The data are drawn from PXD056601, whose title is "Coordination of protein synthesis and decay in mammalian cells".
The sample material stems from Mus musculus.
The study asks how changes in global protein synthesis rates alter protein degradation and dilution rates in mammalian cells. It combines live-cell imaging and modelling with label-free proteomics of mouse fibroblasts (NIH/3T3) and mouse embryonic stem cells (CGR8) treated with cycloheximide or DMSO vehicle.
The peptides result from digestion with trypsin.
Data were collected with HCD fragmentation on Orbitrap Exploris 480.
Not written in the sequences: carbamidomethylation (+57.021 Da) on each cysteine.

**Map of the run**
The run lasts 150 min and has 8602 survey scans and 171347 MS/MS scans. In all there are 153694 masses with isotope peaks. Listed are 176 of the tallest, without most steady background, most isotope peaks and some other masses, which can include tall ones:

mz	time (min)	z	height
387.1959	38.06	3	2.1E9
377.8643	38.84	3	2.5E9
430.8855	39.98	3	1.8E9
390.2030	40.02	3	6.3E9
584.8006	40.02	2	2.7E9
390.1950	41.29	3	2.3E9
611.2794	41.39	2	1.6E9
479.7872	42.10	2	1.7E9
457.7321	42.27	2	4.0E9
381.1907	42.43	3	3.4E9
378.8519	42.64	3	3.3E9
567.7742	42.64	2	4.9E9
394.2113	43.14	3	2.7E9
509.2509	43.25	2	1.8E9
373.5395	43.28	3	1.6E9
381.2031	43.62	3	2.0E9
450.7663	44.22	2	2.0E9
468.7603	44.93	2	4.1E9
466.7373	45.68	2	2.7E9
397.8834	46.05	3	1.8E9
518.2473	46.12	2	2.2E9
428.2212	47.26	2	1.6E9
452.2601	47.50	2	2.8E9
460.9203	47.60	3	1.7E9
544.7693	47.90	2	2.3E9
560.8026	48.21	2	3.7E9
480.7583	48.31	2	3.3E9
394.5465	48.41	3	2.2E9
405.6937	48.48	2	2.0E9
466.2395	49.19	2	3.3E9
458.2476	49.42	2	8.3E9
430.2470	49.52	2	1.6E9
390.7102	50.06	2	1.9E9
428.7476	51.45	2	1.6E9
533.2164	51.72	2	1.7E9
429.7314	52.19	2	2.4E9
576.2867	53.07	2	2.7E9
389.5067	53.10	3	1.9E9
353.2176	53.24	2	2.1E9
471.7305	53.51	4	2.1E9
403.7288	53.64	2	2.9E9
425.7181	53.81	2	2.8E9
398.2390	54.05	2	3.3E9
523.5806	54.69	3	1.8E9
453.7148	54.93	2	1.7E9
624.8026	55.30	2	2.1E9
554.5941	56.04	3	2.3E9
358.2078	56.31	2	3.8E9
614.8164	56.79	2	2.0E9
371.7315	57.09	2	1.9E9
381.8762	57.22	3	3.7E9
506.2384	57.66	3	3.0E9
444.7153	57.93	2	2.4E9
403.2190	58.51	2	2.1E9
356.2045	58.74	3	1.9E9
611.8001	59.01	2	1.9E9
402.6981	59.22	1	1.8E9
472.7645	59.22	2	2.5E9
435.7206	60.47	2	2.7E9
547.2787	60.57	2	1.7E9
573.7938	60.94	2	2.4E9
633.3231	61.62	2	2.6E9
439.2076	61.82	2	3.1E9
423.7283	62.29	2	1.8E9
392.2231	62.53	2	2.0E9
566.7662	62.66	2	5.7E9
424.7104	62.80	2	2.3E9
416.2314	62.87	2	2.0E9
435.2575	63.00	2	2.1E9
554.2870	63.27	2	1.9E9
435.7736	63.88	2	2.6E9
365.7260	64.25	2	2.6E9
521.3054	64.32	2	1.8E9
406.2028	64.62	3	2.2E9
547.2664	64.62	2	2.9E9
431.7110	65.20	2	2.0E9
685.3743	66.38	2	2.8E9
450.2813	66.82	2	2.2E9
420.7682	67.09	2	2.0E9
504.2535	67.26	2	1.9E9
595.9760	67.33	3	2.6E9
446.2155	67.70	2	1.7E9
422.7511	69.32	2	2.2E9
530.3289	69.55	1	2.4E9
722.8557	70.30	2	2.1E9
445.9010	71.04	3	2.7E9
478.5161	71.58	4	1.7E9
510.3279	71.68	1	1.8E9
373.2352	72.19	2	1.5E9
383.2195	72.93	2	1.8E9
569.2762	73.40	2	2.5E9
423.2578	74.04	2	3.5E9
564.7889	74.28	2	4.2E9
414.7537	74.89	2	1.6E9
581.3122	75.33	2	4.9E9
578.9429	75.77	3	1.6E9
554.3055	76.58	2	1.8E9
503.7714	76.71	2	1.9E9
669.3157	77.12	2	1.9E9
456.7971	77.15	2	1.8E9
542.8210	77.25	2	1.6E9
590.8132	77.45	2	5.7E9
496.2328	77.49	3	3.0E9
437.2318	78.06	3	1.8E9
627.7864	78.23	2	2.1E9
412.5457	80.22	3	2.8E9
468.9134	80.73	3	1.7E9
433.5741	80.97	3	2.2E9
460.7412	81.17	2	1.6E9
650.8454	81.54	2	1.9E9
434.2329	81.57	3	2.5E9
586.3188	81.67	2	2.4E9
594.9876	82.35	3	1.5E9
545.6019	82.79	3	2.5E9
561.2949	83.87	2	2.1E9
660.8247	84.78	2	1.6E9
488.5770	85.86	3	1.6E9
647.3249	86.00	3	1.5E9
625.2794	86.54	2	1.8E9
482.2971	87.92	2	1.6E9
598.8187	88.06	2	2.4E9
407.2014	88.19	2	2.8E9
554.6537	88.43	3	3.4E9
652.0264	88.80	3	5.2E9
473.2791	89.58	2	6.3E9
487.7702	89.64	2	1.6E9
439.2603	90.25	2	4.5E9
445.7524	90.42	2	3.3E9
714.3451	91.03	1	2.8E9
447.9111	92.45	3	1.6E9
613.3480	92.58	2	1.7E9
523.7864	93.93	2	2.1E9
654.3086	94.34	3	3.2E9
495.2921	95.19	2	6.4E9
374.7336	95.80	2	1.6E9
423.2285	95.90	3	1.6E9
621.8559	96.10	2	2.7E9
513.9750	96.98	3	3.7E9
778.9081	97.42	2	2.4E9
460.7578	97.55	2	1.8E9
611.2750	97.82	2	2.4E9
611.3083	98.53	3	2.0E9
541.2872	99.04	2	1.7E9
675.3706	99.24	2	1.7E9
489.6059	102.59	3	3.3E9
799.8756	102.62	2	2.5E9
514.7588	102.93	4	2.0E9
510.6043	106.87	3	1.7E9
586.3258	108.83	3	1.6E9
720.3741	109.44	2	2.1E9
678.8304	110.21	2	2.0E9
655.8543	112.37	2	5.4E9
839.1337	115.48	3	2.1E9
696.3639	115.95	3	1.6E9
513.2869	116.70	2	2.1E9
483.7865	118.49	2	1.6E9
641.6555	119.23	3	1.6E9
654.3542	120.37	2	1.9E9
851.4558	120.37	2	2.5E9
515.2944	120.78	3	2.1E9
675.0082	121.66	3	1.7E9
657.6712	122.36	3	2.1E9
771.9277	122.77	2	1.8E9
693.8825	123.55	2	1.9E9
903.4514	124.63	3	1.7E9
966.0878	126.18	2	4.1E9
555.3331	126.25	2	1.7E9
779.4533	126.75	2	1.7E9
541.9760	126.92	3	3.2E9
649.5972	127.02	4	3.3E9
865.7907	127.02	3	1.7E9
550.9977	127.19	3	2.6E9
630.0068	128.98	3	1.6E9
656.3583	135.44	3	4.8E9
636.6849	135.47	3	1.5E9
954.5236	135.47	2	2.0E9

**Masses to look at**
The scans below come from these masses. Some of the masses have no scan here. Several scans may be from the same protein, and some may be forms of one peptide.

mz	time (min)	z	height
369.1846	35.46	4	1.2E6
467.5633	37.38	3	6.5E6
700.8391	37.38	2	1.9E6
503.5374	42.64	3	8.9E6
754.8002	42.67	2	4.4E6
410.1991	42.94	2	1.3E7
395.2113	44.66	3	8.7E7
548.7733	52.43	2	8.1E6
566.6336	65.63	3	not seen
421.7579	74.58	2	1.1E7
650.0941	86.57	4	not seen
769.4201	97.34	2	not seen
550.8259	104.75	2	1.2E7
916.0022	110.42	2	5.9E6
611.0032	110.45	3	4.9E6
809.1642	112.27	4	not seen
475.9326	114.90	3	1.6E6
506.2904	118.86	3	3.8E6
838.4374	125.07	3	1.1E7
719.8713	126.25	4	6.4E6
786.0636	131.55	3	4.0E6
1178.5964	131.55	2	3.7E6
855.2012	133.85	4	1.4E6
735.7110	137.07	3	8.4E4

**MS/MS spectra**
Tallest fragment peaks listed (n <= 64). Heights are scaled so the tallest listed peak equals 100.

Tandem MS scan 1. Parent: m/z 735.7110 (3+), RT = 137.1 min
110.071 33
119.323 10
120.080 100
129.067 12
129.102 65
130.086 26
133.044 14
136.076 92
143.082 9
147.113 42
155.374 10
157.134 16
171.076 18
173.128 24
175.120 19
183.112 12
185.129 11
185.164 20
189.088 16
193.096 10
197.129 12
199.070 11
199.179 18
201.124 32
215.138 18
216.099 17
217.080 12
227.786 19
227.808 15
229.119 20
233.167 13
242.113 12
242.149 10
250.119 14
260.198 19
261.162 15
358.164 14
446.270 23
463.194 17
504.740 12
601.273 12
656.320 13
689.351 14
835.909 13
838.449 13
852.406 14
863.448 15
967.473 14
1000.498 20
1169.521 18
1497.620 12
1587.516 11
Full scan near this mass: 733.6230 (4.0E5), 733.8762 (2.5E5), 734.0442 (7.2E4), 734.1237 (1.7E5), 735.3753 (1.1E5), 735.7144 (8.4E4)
ID: unknown

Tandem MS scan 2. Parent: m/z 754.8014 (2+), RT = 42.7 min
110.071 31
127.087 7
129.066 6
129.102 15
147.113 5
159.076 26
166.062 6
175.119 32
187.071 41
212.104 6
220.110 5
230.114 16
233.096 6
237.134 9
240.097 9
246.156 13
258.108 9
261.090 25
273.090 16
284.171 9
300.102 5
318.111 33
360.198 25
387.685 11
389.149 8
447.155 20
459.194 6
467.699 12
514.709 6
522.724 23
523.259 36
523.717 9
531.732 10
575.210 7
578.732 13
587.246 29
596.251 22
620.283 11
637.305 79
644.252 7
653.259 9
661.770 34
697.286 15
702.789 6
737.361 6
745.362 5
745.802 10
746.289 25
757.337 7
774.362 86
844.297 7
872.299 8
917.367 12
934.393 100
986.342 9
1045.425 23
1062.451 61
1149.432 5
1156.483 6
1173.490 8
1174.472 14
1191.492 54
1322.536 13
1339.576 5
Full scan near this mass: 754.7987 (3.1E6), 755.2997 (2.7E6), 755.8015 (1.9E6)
ID: DAMEQCHNYNAR, 0.99
Marked peaks:
- y(7), 934.39
- y(6), 774.36
- y(5), 637.31
- y(8), 1062.45
- y(9), 1191.49
- b(2), 187.07
- y(4), 523.26
- y(10)(2+), 661.77
- b(3), 318.11
- y(1), 175.12
- imm(H), 110.07
- y(9)-H2O(2+), 587.25
- a(2), 159.08
- ME internal, 261.09
- y(3), 360.20
- parent-NH3(2+), 746.29
- y(8)-NH3, 1045.43
- y(9)(2+), 596.25
- b(4), 447.16
- EQ-CO internal, 230.11
- y(11)(2+), 697.29
- y(9)-NH3, 1174.47
- y(10), 1322.54
- y(2), 246.16
- y(7)(2+), 467.70
- y(7)-NH3, 917.37
- y(6)(2+), 387.69
- y(5)-NH3, 620.28
- parent-H2O(2+), 745.80
- y(8)(2+), 531.73
- EQ internal, 258.11
- EQ-H2O internal, 240.10
- b(8), 986.34
- y(10)-NH3(2+), 653.26
- b(7), 872.30
- MEQ internal, 389.15
- y(9)-H2O, 1173.49
- b(5), 575.21
- y(6)-NH3, 757.34
- ME-CO internal, 233.10
- b(3)-H2O, 300.10

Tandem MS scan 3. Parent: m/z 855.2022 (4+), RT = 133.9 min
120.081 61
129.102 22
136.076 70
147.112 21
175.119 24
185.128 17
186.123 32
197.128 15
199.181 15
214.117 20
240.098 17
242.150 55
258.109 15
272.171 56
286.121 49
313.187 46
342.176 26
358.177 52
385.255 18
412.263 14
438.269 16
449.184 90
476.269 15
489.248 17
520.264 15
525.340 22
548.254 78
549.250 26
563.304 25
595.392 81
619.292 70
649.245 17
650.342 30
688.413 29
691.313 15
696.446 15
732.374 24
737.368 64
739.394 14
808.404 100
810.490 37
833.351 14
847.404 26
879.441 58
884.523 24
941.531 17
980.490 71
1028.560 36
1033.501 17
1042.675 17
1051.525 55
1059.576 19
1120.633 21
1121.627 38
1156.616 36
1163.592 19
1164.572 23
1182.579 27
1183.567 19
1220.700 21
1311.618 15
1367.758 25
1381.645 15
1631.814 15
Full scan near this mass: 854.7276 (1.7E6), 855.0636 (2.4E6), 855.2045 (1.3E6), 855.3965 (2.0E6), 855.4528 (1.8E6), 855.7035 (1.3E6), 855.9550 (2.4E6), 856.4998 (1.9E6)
ID: LQALVYPVLQALDFNTPSYQQSMNTPILPR, 0.99
Marked peaks:
- y(5), 595.39
- imm(Y), 136.08
- imm(F), 120.08
- y(2), 272.17
- b(2), 242.15
- b(3), 313.19
- y(7), 810.49
- y(9), 1028.56
- y(10), 1156.62
- b(6), 688.41
- b(8), 884.52
- y(1), 175.12
- b(5), 525.34
- y(3), 385.26
- y(8), 941.53
- PVLQ internal, 438.27
- y(6), 696.45
- y(14), 1631.81

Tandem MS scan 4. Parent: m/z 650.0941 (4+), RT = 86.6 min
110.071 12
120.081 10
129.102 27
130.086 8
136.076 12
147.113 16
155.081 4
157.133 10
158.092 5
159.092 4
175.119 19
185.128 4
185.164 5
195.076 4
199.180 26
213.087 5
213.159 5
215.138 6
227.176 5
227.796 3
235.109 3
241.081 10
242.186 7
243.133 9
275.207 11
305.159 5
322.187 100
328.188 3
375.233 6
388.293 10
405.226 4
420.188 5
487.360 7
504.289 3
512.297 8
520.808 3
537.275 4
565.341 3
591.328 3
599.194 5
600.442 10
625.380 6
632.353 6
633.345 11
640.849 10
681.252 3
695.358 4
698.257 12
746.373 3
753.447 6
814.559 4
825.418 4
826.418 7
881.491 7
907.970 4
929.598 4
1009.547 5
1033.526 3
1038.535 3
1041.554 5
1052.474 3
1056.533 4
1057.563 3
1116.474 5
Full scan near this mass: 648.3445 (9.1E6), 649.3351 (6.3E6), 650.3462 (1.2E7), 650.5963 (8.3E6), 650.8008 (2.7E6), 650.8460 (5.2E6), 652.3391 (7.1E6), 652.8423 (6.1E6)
ID: LIGTMPGIHVSPEQQQQQLHSLR, 0.99
Marked peaks:
- a(2), 199.18
- y(1), 175.12
- imm(H), 110.07
- y(10)(2+), 633.35
- y(4), 512.30
- y(7), 881.49
- y(3), 375.23
- y(5), 625.38
- y(6), 753.45
- b(2), 227.18
- y(8), 1009.55
- y(18)(2+), 1041.55
- y(1)-NH3, 158.09
- PGIH internal, 405.23
- y(15)(2+), 907.97
- PGIHVS internal, 591.33
- y(12)(2+), 746.37

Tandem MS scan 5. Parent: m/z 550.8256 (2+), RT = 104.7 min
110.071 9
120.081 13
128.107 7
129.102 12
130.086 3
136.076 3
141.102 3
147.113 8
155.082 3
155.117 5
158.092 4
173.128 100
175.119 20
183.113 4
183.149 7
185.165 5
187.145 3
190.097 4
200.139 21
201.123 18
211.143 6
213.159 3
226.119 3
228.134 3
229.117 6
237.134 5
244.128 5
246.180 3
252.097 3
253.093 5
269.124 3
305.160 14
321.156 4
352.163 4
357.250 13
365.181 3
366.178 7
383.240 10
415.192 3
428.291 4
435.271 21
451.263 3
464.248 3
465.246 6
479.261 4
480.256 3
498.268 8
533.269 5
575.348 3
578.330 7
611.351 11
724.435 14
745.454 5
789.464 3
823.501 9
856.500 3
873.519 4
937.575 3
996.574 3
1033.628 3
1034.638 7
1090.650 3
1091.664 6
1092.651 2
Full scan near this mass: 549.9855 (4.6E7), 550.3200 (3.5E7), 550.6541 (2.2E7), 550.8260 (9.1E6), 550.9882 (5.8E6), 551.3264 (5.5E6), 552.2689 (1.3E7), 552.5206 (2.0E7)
ID: NIQGLFAPLK, 0.99
Marked peaks:
- a(2), 200.14
- imm(F), 120.08
- y(3), 357.25
- y(1)-H2O, 129.10
- y(1), 147.11
- y(7), 745.45
- y(4), 428.29
- y(8), 873.52
- y(8)-NH3, 856.50
- b(2), 228.13
- y(1)-NH3, 130.09
Apparently also in the isolation window: TVSGVNGPLVILDHVK [z=3] - b(2) 201.12, y(2) 246.18, y(3) 383.24, y(4) 498.27, y(5) 611.35, y(6) 724.44, y(7) 823.50

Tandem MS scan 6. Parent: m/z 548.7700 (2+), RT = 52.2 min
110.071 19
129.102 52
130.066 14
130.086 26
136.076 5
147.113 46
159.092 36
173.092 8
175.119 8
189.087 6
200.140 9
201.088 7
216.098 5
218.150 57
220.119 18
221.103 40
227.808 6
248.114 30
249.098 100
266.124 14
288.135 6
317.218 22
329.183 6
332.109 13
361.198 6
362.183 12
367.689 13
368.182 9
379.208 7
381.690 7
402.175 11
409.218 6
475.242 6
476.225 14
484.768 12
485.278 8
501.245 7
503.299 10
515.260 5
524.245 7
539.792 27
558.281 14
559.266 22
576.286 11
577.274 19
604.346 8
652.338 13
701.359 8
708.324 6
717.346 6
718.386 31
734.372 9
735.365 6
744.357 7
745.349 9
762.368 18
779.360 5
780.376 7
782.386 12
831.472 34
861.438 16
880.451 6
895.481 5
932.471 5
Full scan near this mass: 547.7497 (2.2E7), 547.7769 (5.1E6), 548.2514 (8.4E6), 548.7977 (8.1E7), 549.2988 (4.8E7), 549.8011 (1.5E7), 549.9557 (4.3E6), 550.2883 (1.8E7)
ID: SEDIKDFSR, 0.90
Marked peaks:
- b(3), 332.11
- y(5), 652.34
- y(1), 175.12
- y(4), 524.25
- y(7), 880.45
- a(2), 189.09
- y(3), 409.22
Apparently also in the isolation window: QHINTWVAK [z=2] - y(1) 147.11, y(2) 218.15, b(2) 266.12, y(3) 317.22, b(3) 379.21, y(4) 503.30, y(5) 604.35, y(6) 718.39, b(6) 780.38, y(7) 831.47

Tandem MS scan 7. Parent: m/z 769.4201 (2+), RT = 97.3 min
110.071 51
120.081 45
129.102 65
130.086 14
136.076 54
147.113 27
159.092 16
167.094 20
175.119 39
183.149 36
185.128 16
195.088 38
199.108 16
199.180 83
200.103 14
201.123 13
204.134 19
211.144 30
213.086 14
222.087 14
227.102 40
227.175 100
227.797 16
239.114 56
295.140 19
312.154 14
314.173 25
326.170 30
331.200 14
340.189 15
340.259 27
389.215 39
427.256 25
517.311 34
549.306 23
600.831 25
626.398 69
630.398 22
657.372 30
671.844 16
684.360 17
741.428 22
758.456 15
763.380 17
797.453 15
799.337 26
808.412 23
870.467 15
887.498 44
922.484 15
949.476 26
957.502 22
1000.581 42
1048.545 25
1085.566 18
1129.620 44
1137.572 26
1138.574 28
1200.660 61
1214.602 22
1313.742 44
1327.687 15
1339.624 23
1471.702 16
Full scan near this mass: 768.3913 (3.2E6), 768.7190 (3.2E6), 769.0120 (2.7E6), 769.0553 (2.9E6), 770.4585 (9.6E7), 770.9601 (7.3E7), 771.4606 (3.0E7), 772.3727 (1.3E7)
ID: LPLEQSEDPAGLIR, 0.90
Marked peaks:
- y(6), 626.40
- y(1), 175.12
- a(2), 183.15
- b(2), 211.14
- y(7), 741.43
- y(11), 1214.60
- y(9), 957.50
- y(10), 1085.57
- y(8), 870.47
- y(12), 1327.69

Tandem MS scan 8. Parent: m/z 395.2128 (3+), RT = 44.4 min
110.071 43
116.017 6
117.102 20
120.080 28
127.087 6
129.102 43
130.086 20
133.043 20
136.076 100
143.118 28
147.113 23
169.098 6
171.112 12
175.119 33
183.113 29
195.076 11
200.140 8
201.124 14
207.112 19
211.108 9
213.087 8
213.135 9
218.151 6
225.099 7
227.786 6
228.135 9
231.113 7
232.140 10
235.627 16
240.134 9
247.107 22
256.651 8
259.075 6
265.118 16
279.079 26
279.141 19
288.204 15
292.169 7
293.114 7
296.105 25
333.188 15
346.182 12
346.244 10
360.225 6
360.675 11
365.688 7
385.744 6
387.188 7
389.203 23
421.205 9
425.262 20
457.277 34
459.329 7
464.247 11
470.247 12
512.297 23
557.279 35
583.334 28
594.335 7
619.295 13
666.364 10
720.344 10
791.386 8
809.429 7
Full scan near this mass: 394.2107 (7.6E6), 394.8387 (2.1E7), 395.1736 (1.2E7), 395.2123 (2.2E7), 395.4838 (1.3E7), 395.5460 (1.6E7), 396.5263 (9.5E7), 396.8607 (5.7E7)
ID: VQFSQHPAAAK, 0.99
Marked peaks:
- imm(H), 110.07
- y(1)-H2O, 129.10
- y(5), 457.28
- imm(F), 120.08
- y(1), 147.11
- y(1)-NH3, 130.09
- y(2)-NH3, 201.12
- PAA internal, 240.13
- b(2)-NH3, 211.11
- b(2), 228.14
- a(2), 200.14
- y(6), 594.34
- y(8), 809.43
- y(2), 218.15
- y(4), 360.23
Apparently also in the isolation window: EYVAYSHTGR [z=3] - y(1) 175.12, y(2) 232.14, b(2) 293.11, y(3) 333.19, y(4) 470.25, y(5) 557.28, y(6) 720.34

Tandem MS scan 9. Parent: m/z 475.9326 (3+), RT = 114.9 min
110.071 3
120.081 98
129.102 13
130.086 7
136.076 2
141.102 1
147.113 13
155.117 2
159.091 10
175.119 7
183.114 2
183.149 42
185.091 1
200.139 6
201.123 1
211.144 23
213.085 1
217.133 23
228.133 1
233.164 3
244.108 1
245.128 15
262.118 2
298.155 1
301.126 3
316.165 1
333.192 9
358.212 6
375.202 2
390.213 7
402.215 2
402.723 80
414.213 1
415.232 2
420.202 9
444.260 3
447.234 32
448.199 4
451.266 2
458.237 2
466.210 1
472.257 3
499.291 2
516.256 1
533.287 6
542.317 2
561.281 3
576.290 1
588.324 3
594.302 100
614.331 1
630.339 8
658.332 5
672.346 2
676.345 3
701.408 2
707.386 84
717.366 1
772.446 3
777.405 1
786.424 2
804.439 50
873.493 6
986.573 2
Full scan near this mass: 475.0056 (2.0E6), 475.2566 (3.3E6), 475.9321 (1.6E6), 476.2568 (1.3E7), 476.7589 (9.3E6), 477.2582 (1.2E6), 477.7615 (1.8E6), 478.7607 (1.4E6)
ID: NIDPLTALHYLR, 0.99
Marked peaks:
- y(1), 175.12
- y(7), 873.49
- a(2), 200.14
- imm(H), 110.07
- y(4), 588.32
- b(10)-NH3(2+), 561.28
- y(6), 772.45
- imm(Y), 136.08
- y(3), 451.27
- y(5), 701.41
- y(8), 986.57
- y(9)(2+), 542.32
- b(2), 228.13
Apparently also in the isolation window: FPLFGGWK [z=2] - y(1) 147.11, b(2) 245.13, y(2) 333.19, b(3) 358.21, y(3) 390.21, y(4) 447.23, y(5) 594.30, y(6) 707.39, y(7) 804.44

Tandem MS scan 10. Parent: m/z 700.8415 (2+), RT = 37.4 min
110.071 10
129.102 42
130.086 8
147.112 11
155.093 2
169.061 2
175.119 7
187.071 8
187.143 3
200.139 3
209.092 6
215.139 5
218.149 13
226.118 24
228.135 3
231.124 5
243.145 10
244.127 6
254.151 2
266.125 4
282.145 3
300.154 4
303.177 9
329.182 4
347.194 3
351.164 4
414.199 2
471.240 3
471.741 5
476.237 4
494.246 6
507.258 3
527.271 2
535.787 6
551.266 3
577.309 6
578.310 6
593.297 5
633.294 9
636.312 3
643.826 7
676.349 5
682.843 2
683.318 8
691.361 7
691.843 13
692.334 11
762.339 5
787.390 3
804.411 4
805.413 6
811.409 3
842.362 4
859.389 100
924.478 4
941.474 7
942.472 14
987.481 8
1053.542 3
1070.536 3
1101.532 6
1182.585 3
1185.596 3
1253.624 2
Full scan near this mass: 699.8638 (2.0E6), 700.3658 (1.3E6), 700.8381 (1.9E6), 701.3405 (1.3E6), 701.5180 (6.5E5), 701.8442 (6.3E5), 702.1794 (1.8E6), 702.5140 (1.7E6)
ID: EGLNKPESNEQR, 0.99
Marked peaks:
- y(7), 859.39
- parent-H2O(2+), 691.84
- parent-NH3(2+), 692.33
- NK internal, 243.15
- y(5), 633.29
- y(2), 303.18
- b(2), 187.07
- y(8), 987.48
- y(1), 175.12
- y(9), 1101.53
- y(8)(2+), 494.25
- y(6), 762.34
- b(3), 300.15
- y(7)-NH3, 842.36
- LN-CO internal, 200.14
- y(11)(2+), 636.31
- b(3)-H2O, 282.15
- y(9)(2+), 551.27
- LN internal, 228.14
- y(11)-H2O, 1253.62
- b(4), 414.20
- b(2)-H2O, 169.06
Apparently also in the isolation window: LTDKHQSIEEAK [z=2] - y(1) 147.11, b(2) 215.14, y(2) 218.15, y(3) 347.19, y(4) 476.24, y(6) 676.35, y(7) 804.41

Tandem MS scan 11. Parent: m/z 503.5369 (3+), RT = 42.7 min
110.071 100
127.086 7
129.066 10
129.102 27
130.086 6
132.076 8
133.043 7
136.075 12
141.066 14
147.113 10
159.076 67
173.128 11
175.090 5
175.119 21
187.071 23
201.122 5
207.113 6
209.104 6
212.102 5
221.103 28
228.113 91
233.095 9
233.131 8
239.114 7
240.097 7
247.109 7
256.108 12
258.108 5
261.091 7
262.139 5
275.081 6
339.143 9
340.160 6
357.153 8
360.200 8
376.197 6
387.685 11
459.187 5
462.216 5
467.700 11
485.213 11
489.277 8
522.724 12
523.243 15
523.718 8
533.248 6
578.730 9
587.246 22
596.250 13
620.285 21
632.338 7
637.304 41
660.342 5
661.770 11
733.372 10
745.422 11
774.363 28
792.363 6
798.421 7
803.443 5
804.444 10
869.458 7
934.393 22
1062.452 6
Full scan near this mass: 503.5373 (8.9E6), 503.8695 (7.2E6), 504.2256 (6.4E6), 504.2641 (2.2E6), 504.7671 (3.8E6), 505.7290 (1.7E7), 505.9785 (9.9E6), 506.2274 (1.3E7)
The same neutral mass as scan 2, in a different charge state and at about the same time. Shared peaks include scan 2's y(5), y(6), y(6)(2+), y(7), y(7)(2+), y(8), y(9)(2+) and y(10)(2+).
ID: DAMEQCHNYNAR, 0.99
Marked peaks:
- imm(H), 110.07
- a(2), 159.08
- y(5), 637.30
- y(6), 774.36
- b(2), 187.07
- y(9)-H2O(2+), 587.25
- y(7), 934.39
- y(1), 175.12
- y(9)(2+), 596.25
- imm(Y), 136.08
- y(7)(2+), 467.70
- y(10)(2+), 661.77
- y(6)(2+), 387.69
- ME-CO internal, 233.10
- y(3), 360.20
- imm(C(cam)), 133.04
- ME internal, 261.09
- EQ-H2O internal, 240.10
- y(8), 1062.45
- y(7)-NH3(2+), 459.19
- EQ internal, 258.11

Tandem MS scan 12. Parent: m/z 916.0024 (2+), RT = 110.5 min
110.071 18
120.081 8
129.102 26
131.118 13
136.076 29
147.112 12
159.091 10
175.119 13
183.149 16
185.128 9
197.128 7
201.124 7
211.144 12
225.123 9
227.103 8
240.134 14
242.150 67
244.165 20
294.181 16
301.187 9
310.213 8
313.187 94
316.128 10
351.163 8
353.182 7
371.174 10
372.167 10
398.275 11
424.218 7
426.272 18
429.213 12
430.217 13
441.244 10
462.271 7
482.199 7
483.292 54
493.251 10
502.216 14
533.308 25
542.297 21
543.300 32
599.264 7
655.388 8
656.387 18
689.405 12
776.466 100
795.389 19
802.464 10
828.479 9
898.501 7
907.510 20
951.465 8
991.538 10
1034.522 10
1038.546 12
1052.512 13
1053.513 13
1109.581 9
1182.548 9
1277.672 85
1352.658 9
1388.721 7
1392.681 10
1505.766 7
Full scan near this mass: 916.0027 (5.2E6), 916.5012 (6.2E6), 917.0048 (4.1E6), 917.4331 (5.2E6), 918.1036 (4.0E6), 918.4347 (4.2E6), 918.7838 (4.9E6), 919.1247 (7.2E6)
ID: LQALQPAAMMPPVPAAPK, 0.99
Marked peaks:
- y(8), 776.47
- b(3), 313.19
- y(13), 1277.67
- b(2), 242.15
- y(5), 483.29
- y(1)-H2O, 129.10
- PPVPAA internal, 533.31
- y(2), 244.17
- y(9), 907.51
- b(4), 426.27
- PPV internal, 294.18
- PAA internal, 240.13
- PAAMM internal, 502.22
- y(1), 147.11
- y(10), 1038.55
- a(4), 398.28
- QALQ internal, 441.24
- PAAM internal, 371.17
- AL internal, 185.13
- y(11), 1109.58
- b(2)-NH3, 225.12
- PAAMMP internal, 599.26
- PV internal, 197.13
- PPVPA internal, 462.27

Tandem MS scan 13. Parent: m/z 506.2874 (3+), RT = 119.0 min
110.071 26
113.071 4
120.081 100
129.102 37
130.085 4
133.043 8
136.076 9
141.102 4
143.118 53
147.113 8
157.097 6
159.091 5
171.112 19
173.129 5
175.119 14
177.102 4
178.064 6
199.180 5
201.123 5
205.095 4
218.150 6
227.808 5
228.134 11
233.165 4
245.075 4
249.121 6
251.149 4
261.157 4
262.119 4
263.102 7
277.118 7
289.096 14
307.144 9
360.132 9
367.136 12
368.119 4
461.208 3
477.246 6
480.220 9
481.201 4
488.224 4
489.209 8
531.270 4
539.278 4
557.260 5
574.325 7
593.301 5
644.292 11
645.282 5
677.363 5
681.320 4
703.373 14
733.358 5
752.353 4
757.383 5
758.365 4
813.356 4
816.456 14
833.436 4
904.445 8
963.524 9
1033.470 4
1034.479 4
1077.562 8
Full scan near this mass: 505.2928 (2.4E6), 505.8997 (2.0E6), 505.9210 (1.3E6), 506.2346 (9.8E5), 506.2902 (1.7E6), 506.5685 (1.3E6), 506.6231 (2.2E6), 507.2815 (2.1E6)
ID: AVGVLNFLEEAAKR, 0.99
Marked peaks:
- imm(F), 120.08
- a(2), 143.12
- VG-CO internal, 129.10
- b(2), 171.11
- y(7), 816.46
- y(1), 175.12
- y(6), 703.37
- b(3), 228.13
- y(8), 963.52
- y(9), 1077.56
- y(5), 574.33
- VG internal, 157.10
- NF internal, 262.12

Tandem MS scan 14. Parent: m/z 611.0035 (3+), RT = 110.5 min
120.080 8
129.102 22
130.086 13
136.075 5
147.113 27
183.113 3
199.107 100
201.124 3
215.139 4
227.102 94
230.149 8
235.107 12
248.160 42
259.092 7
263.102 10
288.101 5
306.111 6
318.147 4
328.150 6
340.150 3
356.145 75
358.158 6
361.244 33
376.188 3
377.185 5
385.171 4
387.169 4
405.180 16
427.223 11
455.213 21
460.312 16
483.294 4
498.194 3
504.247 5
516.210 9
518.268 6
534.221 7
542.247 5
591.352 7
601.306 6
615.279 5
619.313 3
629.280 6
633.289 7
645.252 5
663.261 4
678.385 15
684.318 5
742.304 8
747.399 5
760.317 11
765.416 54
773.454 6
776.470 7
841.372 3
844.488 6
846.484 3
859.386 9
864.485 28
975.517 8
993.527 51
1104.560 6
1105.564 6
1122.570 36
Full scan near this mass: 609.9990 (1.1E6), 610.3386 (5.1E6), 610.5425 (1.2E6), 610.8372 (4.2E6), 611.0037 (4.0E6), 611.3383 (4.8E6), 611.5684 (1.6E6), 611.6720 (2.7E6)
The same neutral mass as scan 12, in a different charge state and at about the same time. The peaks in common include scan 12's y(1), y(5) and y(8).
ID: LQALQPAAMMPPVPAAPK, 0.60
Marked peaks:
- y(1), 147.11
- y(1)-H2O, 129.10
- y(1)-NH3, 130.09
- y(8), 776.47
- y(5), 483.29

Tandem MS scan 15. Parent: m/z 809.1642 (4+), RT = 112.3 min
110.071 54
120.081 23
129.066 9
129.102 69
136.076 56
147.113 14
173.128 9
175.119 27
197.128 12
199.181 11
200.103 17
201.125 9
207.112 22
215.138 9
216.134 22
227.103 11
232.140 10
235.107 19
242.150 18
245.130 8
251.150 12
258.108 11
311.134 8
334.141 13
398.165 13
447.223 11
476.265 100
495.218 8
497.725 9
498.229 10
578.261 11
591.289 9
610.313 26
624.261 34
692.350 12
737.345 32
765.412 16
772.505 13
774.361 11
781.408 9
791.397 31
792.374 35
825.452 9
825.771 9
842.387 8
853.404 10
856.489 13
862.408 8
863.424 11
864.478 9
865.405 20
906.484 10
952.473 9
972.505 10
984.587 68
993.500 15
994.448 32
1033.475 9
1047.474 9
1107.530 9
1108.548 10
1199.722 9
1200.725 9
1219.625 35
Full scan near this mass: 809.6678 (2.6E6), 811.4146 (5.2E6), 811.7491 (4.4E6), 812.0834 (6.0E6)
ID: ILTQPHFMALLQTHDVVAHEVYSDEALR, 0.60
Marked peaks:
- imm(Y), 136.08
- imm(H), 110.07
- y(1), 175.12
- imm(F), 120.08
- a(2), 199.18
- y(7), 853.40
- y(8), 952.47

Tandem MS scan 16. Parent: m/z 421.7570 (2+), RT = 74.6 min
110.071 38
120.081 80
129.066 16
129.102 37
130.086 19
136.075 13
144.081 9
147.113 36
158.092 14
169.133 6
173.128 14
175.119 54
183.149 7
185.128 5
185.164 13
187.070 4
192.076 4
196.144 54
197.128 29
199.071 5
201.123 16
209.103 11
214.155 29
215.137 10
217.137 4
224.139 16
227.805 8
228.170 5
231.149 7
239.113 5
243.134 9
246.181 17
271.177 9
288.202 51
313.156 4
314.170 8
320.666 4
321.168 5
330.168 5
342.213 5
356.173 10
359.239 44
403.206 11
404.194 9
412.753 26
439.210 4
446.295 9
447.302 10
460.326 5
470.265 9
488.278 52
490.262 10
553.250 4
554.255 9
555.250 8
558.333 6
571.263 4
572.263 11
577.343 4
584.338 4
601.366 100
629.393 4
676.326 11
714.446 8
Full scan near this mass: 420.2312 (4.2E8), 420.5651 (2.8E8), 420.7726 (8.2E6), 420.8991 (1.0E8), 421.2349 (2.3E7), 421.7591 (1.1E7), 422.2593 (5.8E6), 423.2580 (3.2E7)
ID: QILEALR, 0.98
Marked peaks:
- y(5), 601.37
- y(1), 175.12
- y(4), 488.28
- y(2), 288.20
- y(3), 359.24
- a(2), 214.16
- parent-H2O(2+), 412.75
- b(2)-H2O, 224.14
- y(1)-NH3, 158.09
- y(2)-NH3, 271.18
- LEA internal, 314.17
- y(6), 714.45
- y(3)-NH3, 342.21
- y(5)-NH3, 584.34

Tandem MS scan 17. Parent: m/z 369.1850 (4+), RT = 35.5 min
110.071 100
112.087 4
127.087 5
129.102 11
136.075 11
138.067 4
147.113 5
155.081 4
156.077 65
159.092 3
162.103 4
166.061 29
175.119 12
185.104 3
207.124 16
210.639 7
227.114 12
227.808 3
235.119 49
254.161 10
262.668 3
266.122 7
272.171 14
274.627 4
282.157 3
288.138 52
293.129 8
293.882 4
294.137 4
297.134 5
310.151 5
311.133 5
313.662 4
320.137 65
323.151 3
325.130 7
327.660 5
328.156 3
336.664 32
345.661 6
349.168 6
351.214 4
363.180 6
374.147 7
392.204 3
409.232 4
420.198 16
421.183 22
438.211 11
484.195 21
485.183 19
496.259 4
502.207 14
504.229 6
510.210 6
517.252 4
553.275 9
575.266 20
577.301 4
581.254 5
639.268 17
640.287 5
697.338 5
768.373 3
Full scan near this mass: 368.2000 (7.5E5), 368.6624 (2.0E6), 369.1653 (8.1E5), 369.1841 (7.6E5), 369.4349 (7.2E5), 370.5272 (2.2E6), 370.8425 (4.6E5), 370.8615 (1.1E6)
ID: PRPPEEAGSGSHPR, 0.98
Marked peaks:
- imm(H), 110.07
- y(2), 272.17
- y(1), 175.12
- b(2), 254.16
- y(5), 553.28
- y(7)(2+), 349.17
- y(7), 697.34
- PPEEAG internal, 581.25
- b(5), 577.30
- b(3), 351.21
- imm(R-NH3), 112.09
- y(4), 496.26
- y(3), 409.23
- y(3)-NH3, 392.20
- y(8), 768.37

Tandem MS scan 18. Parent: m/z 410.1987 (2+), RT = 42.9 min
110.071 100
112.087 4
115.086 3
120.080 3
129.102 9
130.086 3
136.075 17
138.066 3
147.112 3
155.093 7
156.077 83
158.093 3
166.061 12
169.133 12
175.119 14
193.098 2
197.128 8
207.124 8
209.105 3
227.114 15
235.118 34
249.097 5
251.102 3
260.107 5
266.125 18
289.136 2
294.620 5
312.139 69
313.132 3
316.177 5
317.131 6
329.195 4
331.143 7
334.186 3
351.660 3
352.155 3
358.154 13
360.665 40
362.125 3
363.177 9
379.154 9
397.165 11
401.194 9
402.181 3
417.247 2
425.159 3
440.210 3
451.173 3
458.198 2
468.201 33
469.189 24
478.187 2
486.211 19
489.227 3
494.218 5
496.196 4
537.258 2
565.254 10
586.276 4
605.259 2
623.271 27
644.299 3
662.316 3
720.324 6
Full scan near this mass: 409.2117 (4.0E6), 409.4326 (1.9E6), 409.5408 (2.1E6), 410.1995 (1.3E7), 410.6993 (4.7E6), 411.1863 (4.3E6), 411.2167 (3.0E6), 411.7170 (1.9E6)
ID: VPHQMAH, 0.99
Marked peaks:
- imm(H), 110.07
- y(1), 156.08
- y(5)(2+), 312.14
- y(6)(2+), 360.67
- PH internal, 235.12
- y(4)-H2O, 468.20
- y(5), 623.27
- y(4)-NH3, 469.19
- y(4), 486.21
- HQ internal, 266.13
- y(2), 227.11
- y(3), 358.15
- a(2), 169.13
- HQM internal, 397.17
- PHQMA internal, 565.25
- PHQ internal, 363.18
- parent-H2O(2+), 401.19
- b(2), 197.13
- PH-CO internal, 207.12
- QMA internal, 331.14
- y(6), 720.32
- b(3)-H2O, 316.18
- PHQM internal, 494.22
- QM internal, 260.11
- b(3), 334.19
- y(6)-NH3(2+), 352.16
- y(1)-H2O, 138.07

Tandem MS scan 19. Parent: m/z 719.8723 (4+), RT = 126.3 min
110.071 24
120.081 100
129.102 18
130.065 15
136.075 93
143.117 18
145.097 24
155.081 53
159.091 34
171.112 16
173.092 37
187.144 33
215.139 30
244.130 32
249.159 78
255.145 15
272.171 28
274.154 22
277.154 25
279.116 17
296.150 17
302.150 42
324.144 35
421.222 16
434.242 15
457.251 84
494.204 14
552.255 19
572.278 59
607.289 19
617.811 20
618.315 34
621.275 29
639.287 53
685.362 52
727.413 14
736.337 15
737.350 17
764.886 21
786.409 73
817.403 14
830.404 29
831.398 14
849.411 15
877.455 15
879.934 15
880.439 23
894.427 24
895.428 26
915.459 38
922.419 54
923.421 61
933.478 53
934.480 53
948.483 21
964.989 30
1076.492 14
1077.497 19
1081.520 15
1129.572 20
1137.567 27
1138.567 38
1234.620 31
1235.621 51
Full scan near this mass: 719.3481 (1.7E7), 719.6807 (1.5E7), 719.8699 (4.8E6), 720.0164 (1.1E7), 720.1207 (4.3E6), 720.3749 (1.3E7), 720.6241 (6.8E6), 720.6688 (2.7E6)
ID: LYTAAVDTIVAVMAEGKEHALCVGVMK, 0.90
Marked peaks:
- imm(Y), 136.08
- a(2), 249.16
- y(22)(3+), 786.41
- y(10)(2+), 572.28
- y(17)(2+), 915.46
- TAA internal, 244.13
- y(18)(2+), 964.99
- y(15)(2+), 830.40
- b(2), 277.15
- imm(H), 110.07
- y(16)(2+)+i, 880.44
- y(14)(2+), 764.89
- y(21)(2+), 1129.57
- y(1)-H2O, 129.10
- y(8), 877.46
- y(4), 434.24
- y(16)(2+), 879.93
- b(8)-H2O, 817.40

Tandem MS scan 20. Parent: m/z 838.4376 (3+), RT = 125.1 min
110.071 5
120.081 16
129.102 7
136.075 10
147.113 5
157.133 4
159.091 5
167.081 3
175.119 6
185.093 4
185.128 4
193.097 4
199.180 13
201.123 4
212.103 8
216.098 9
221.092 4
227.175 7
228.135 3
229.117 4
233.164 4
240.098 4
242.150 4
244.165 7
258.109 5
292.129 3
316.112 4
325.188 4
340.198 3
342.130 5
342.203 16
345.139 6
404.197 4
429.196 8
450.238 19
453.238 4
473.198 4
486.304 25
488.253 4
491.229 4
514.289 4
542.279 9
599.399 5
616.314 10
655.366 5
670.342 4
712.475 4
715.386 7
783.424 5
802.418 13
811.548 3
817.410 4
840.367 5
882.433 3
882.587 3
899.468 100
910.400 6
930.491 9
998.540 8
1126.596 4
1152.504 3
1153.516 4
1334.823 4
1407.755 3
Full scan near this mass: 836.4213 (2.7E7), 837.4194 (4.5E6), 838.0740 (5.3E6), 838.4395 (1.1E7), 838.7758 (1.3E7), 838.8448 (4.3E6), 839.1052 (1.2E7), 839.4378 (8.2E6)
ID: IAEDLLQFISQEQVPSVQQNAR, 0.99
Marked peaks:
- y(8), 899.47
- y(8)(2+), 450.24
- imm(F), 120.08
- DLL internal, 342.20
- LL-CO internal, 199.18
- y(7), 802.42
- y(5), 616.31
- b(5), 542.28
- SQ internal, 216.10
- b(8), 930.49
- y(9), 998.54
- b(4), 429.20
- LL internal, 227.18
- y(6), 715.39
- SQE internal, 345.14
- y(1), 175.12
- QE internal, 258.11
- b(7), 783.42
- b(6), 655.37
- PS internal, 185.09
- IS internal, 201.12
- SQEQ internal, 473.20
- b(2), 185.13
- DL internal, 229.12
- QE-H2O internal, 240.10
- a(5), 514.29
- QVP internal, 325.19
- y(4), 488.25
- LQ internal, 242.15
- y(10), 1126.60
- AED internal, 316.11
- a(2), 157.13
- PS-H2O internal, 167.08
- QV internal, 228.14
- y(8)-NH3, 882.43

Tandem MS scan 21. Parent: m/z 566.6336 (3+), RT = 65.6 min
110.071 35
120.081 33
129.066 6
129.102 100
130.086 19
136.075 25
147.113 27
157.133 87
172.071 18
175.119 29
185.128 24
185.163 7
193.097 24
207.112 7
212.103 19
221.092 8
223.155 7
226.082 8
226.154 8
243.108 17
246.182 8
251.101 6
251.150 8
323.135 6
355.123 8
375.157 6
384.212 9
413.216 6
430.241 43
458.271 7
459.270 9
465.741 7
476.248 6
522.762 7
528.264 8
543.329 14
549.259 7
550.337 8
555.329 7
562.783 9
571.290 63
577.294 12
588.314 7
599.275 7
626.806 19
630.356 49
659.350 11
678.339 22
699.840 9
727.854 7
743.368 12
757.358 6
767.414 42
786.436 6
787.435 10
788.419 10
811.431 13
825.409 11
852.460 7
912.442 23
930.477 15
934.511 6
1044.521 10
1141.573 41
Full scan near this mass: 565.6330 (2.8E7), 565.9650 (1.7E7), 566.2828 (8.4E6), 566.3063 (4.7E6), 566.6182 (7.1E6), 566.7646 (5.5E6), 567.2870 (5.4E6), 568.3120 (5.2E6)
ID: no peptide assigned
Some peaks fit a peptide that may have been co-isolated: ALNGAEPNYHSLPSAR [z=3] - y(1) 175.12, b(2) 185.13, y(4) 430.24, y(5) 543.33, y(6) 630.36, y(7) 767.41, y(8) 930.48, y(9) 1044.52, y(10) 1141.57

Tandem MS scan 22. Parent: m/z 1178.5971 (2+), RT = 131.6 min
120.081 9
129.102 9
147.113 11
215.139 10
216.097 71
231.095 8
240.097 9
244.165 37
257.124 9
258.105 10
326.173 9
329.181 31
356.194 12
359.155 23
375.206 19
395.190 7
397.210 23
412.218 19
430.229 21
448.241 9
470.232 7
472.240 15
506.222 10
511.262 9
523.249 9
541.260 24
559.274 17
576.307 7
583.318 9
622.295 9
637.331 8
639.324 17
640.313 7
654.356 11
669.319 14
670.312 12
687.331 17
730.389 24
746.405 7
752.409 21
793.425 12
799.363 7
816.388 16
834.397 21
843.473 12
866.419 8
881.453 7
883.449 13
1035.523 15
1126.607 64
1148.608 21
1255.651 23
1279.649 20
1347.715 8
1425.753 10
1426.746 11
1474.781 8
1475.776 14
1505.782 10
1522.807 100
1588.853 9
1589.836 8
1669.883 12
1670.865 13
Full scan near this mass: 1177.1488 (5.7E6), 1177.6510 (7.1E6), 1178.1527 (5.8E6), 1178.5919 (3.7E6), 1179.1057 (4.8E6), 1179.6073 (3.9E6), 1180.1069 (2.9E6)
ID: SQLTEQFPGIEPWLNQIMPK, 0.99
Marked peaks:
- y(13), 1522.81
- b(2), 216.10
- y(9), 1126.61
- y(2), 244.17
- b(3), 329.18
- b(5)-H2O, 541.26
- y(6), 730.39
- y(10), 1255.65
- PGIE internal, 397.21
- TEQ internal, 359.16
- b(7), 834.40
- b(4), 430.23
- PWLNQI internal, 752.41
- b(4)-H2O, 412.22
- y(3), 375.21
- b(5), 559.27
- PWLNQ internal, 639.32
- b(6), 687.33
- b(7)-H2O, 816.39
- QLTE internal, 472.24
- b(6)-H2O, 669.32
- y(14), 1669.88
- y(7), 843.47
- LNQ internal, 356.19
- y(12)+i, 1426.75
- y(1), 147.11
- TEQF internal, 506.22
- y(12), 1425.75
- LT internal, 215.14
- y(13)-NH3, 1505.78
- imm(F), 120.08
- y(1)-H2O, 129.10
- PWLN internal, 511.26
- TE internal, 231.10

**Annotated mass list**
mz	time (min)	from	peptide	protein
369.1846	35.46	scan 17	PRPPEEAGSGSHPR	Adam17
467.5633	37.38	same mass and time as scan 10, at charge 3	EGLNKPESNEQR	Actr8
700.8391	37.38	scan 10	EGLNKPESNEQR	Actr8
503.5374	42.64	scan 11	DAMEQCHNYNAR	Dpf2
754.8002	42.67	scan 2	DAMEQCHNYNAR	Dpf2
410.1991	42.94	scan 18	VPHQMAH	Cox5b
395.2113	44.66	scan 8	VQFSQHPAAAK	Ngly1
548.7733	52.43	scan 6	SEDIKDFSR	Adam17
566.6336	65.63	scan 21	not assigned	-
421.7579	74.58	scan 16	QILEALR	Cask
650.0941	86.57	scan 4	LIGTMPGIHVSPEQQQQQLHSLR	Med9
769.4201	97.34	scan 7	LPLEQSEDPAGLIR	Ngly1
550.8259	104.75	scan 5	NIQGLFAPLK	Pomp
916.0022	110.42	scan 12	LQALQPAAMMPPVPAAPK	Adam17
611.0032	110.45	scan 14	LQALQPAAMMPPVPAAPK (uncertain)	Adam17, if the peptide is right
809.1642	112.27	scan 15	ILTQPHFMALLQTHDVVAHEVYSDEALR (uncertain)	Cask, if the peptide is right
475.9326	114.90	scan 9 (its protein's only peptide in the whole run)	NIDPLTALHYLR	Hps3 (rests on one peptide)
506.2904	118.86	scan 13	AVGVLNFLEEAAKR	Pusl1
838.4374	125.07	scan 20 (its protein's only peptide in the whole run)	IAEDLLQFISQEQVPSVQQNAR	Trpc5os (rests on one peptide)
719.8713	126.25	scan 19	LYTAAVDTIVAVMAEGKEHALCVGVMK	Mcts2
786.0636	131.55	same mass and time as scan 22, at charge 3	SQLTEQFPGIEPWLNQIMPK	Mcts2
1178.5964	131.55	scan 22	SQLTEQFPGIEPWLNQIMPK	Mcts2
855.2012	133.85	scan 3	LQALVYPVLQALDFNTPSYQQSMNTPILPR	Nceh1
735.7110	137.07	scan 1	not assigned	-

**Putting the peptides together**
- Scans 6, 12 and 17: 3 peptides of Disintegrin and metalloproteinase domain-containing protein 17 (Adam17, Q9Z0F8). These scans cover residues 18-31, 169-177 and 739-756 of its 827 residues. Scan 14 may belong here too.
- Scans 7 and 8: 2 peptides of Peptide-N(4)-(N-acetyl-beta-glucosaminyl)asparagine amidase (Ngly1, Q9JI78). These scans cover residues 120-144 of its 651 residues.
- Scans 19 and 22: 2 peptides of Malignant T-cell-amplified sequence 2 (Mcts2, Q9CQ21). These scans cover residues 27-46 and 123-149 of its 181 residues.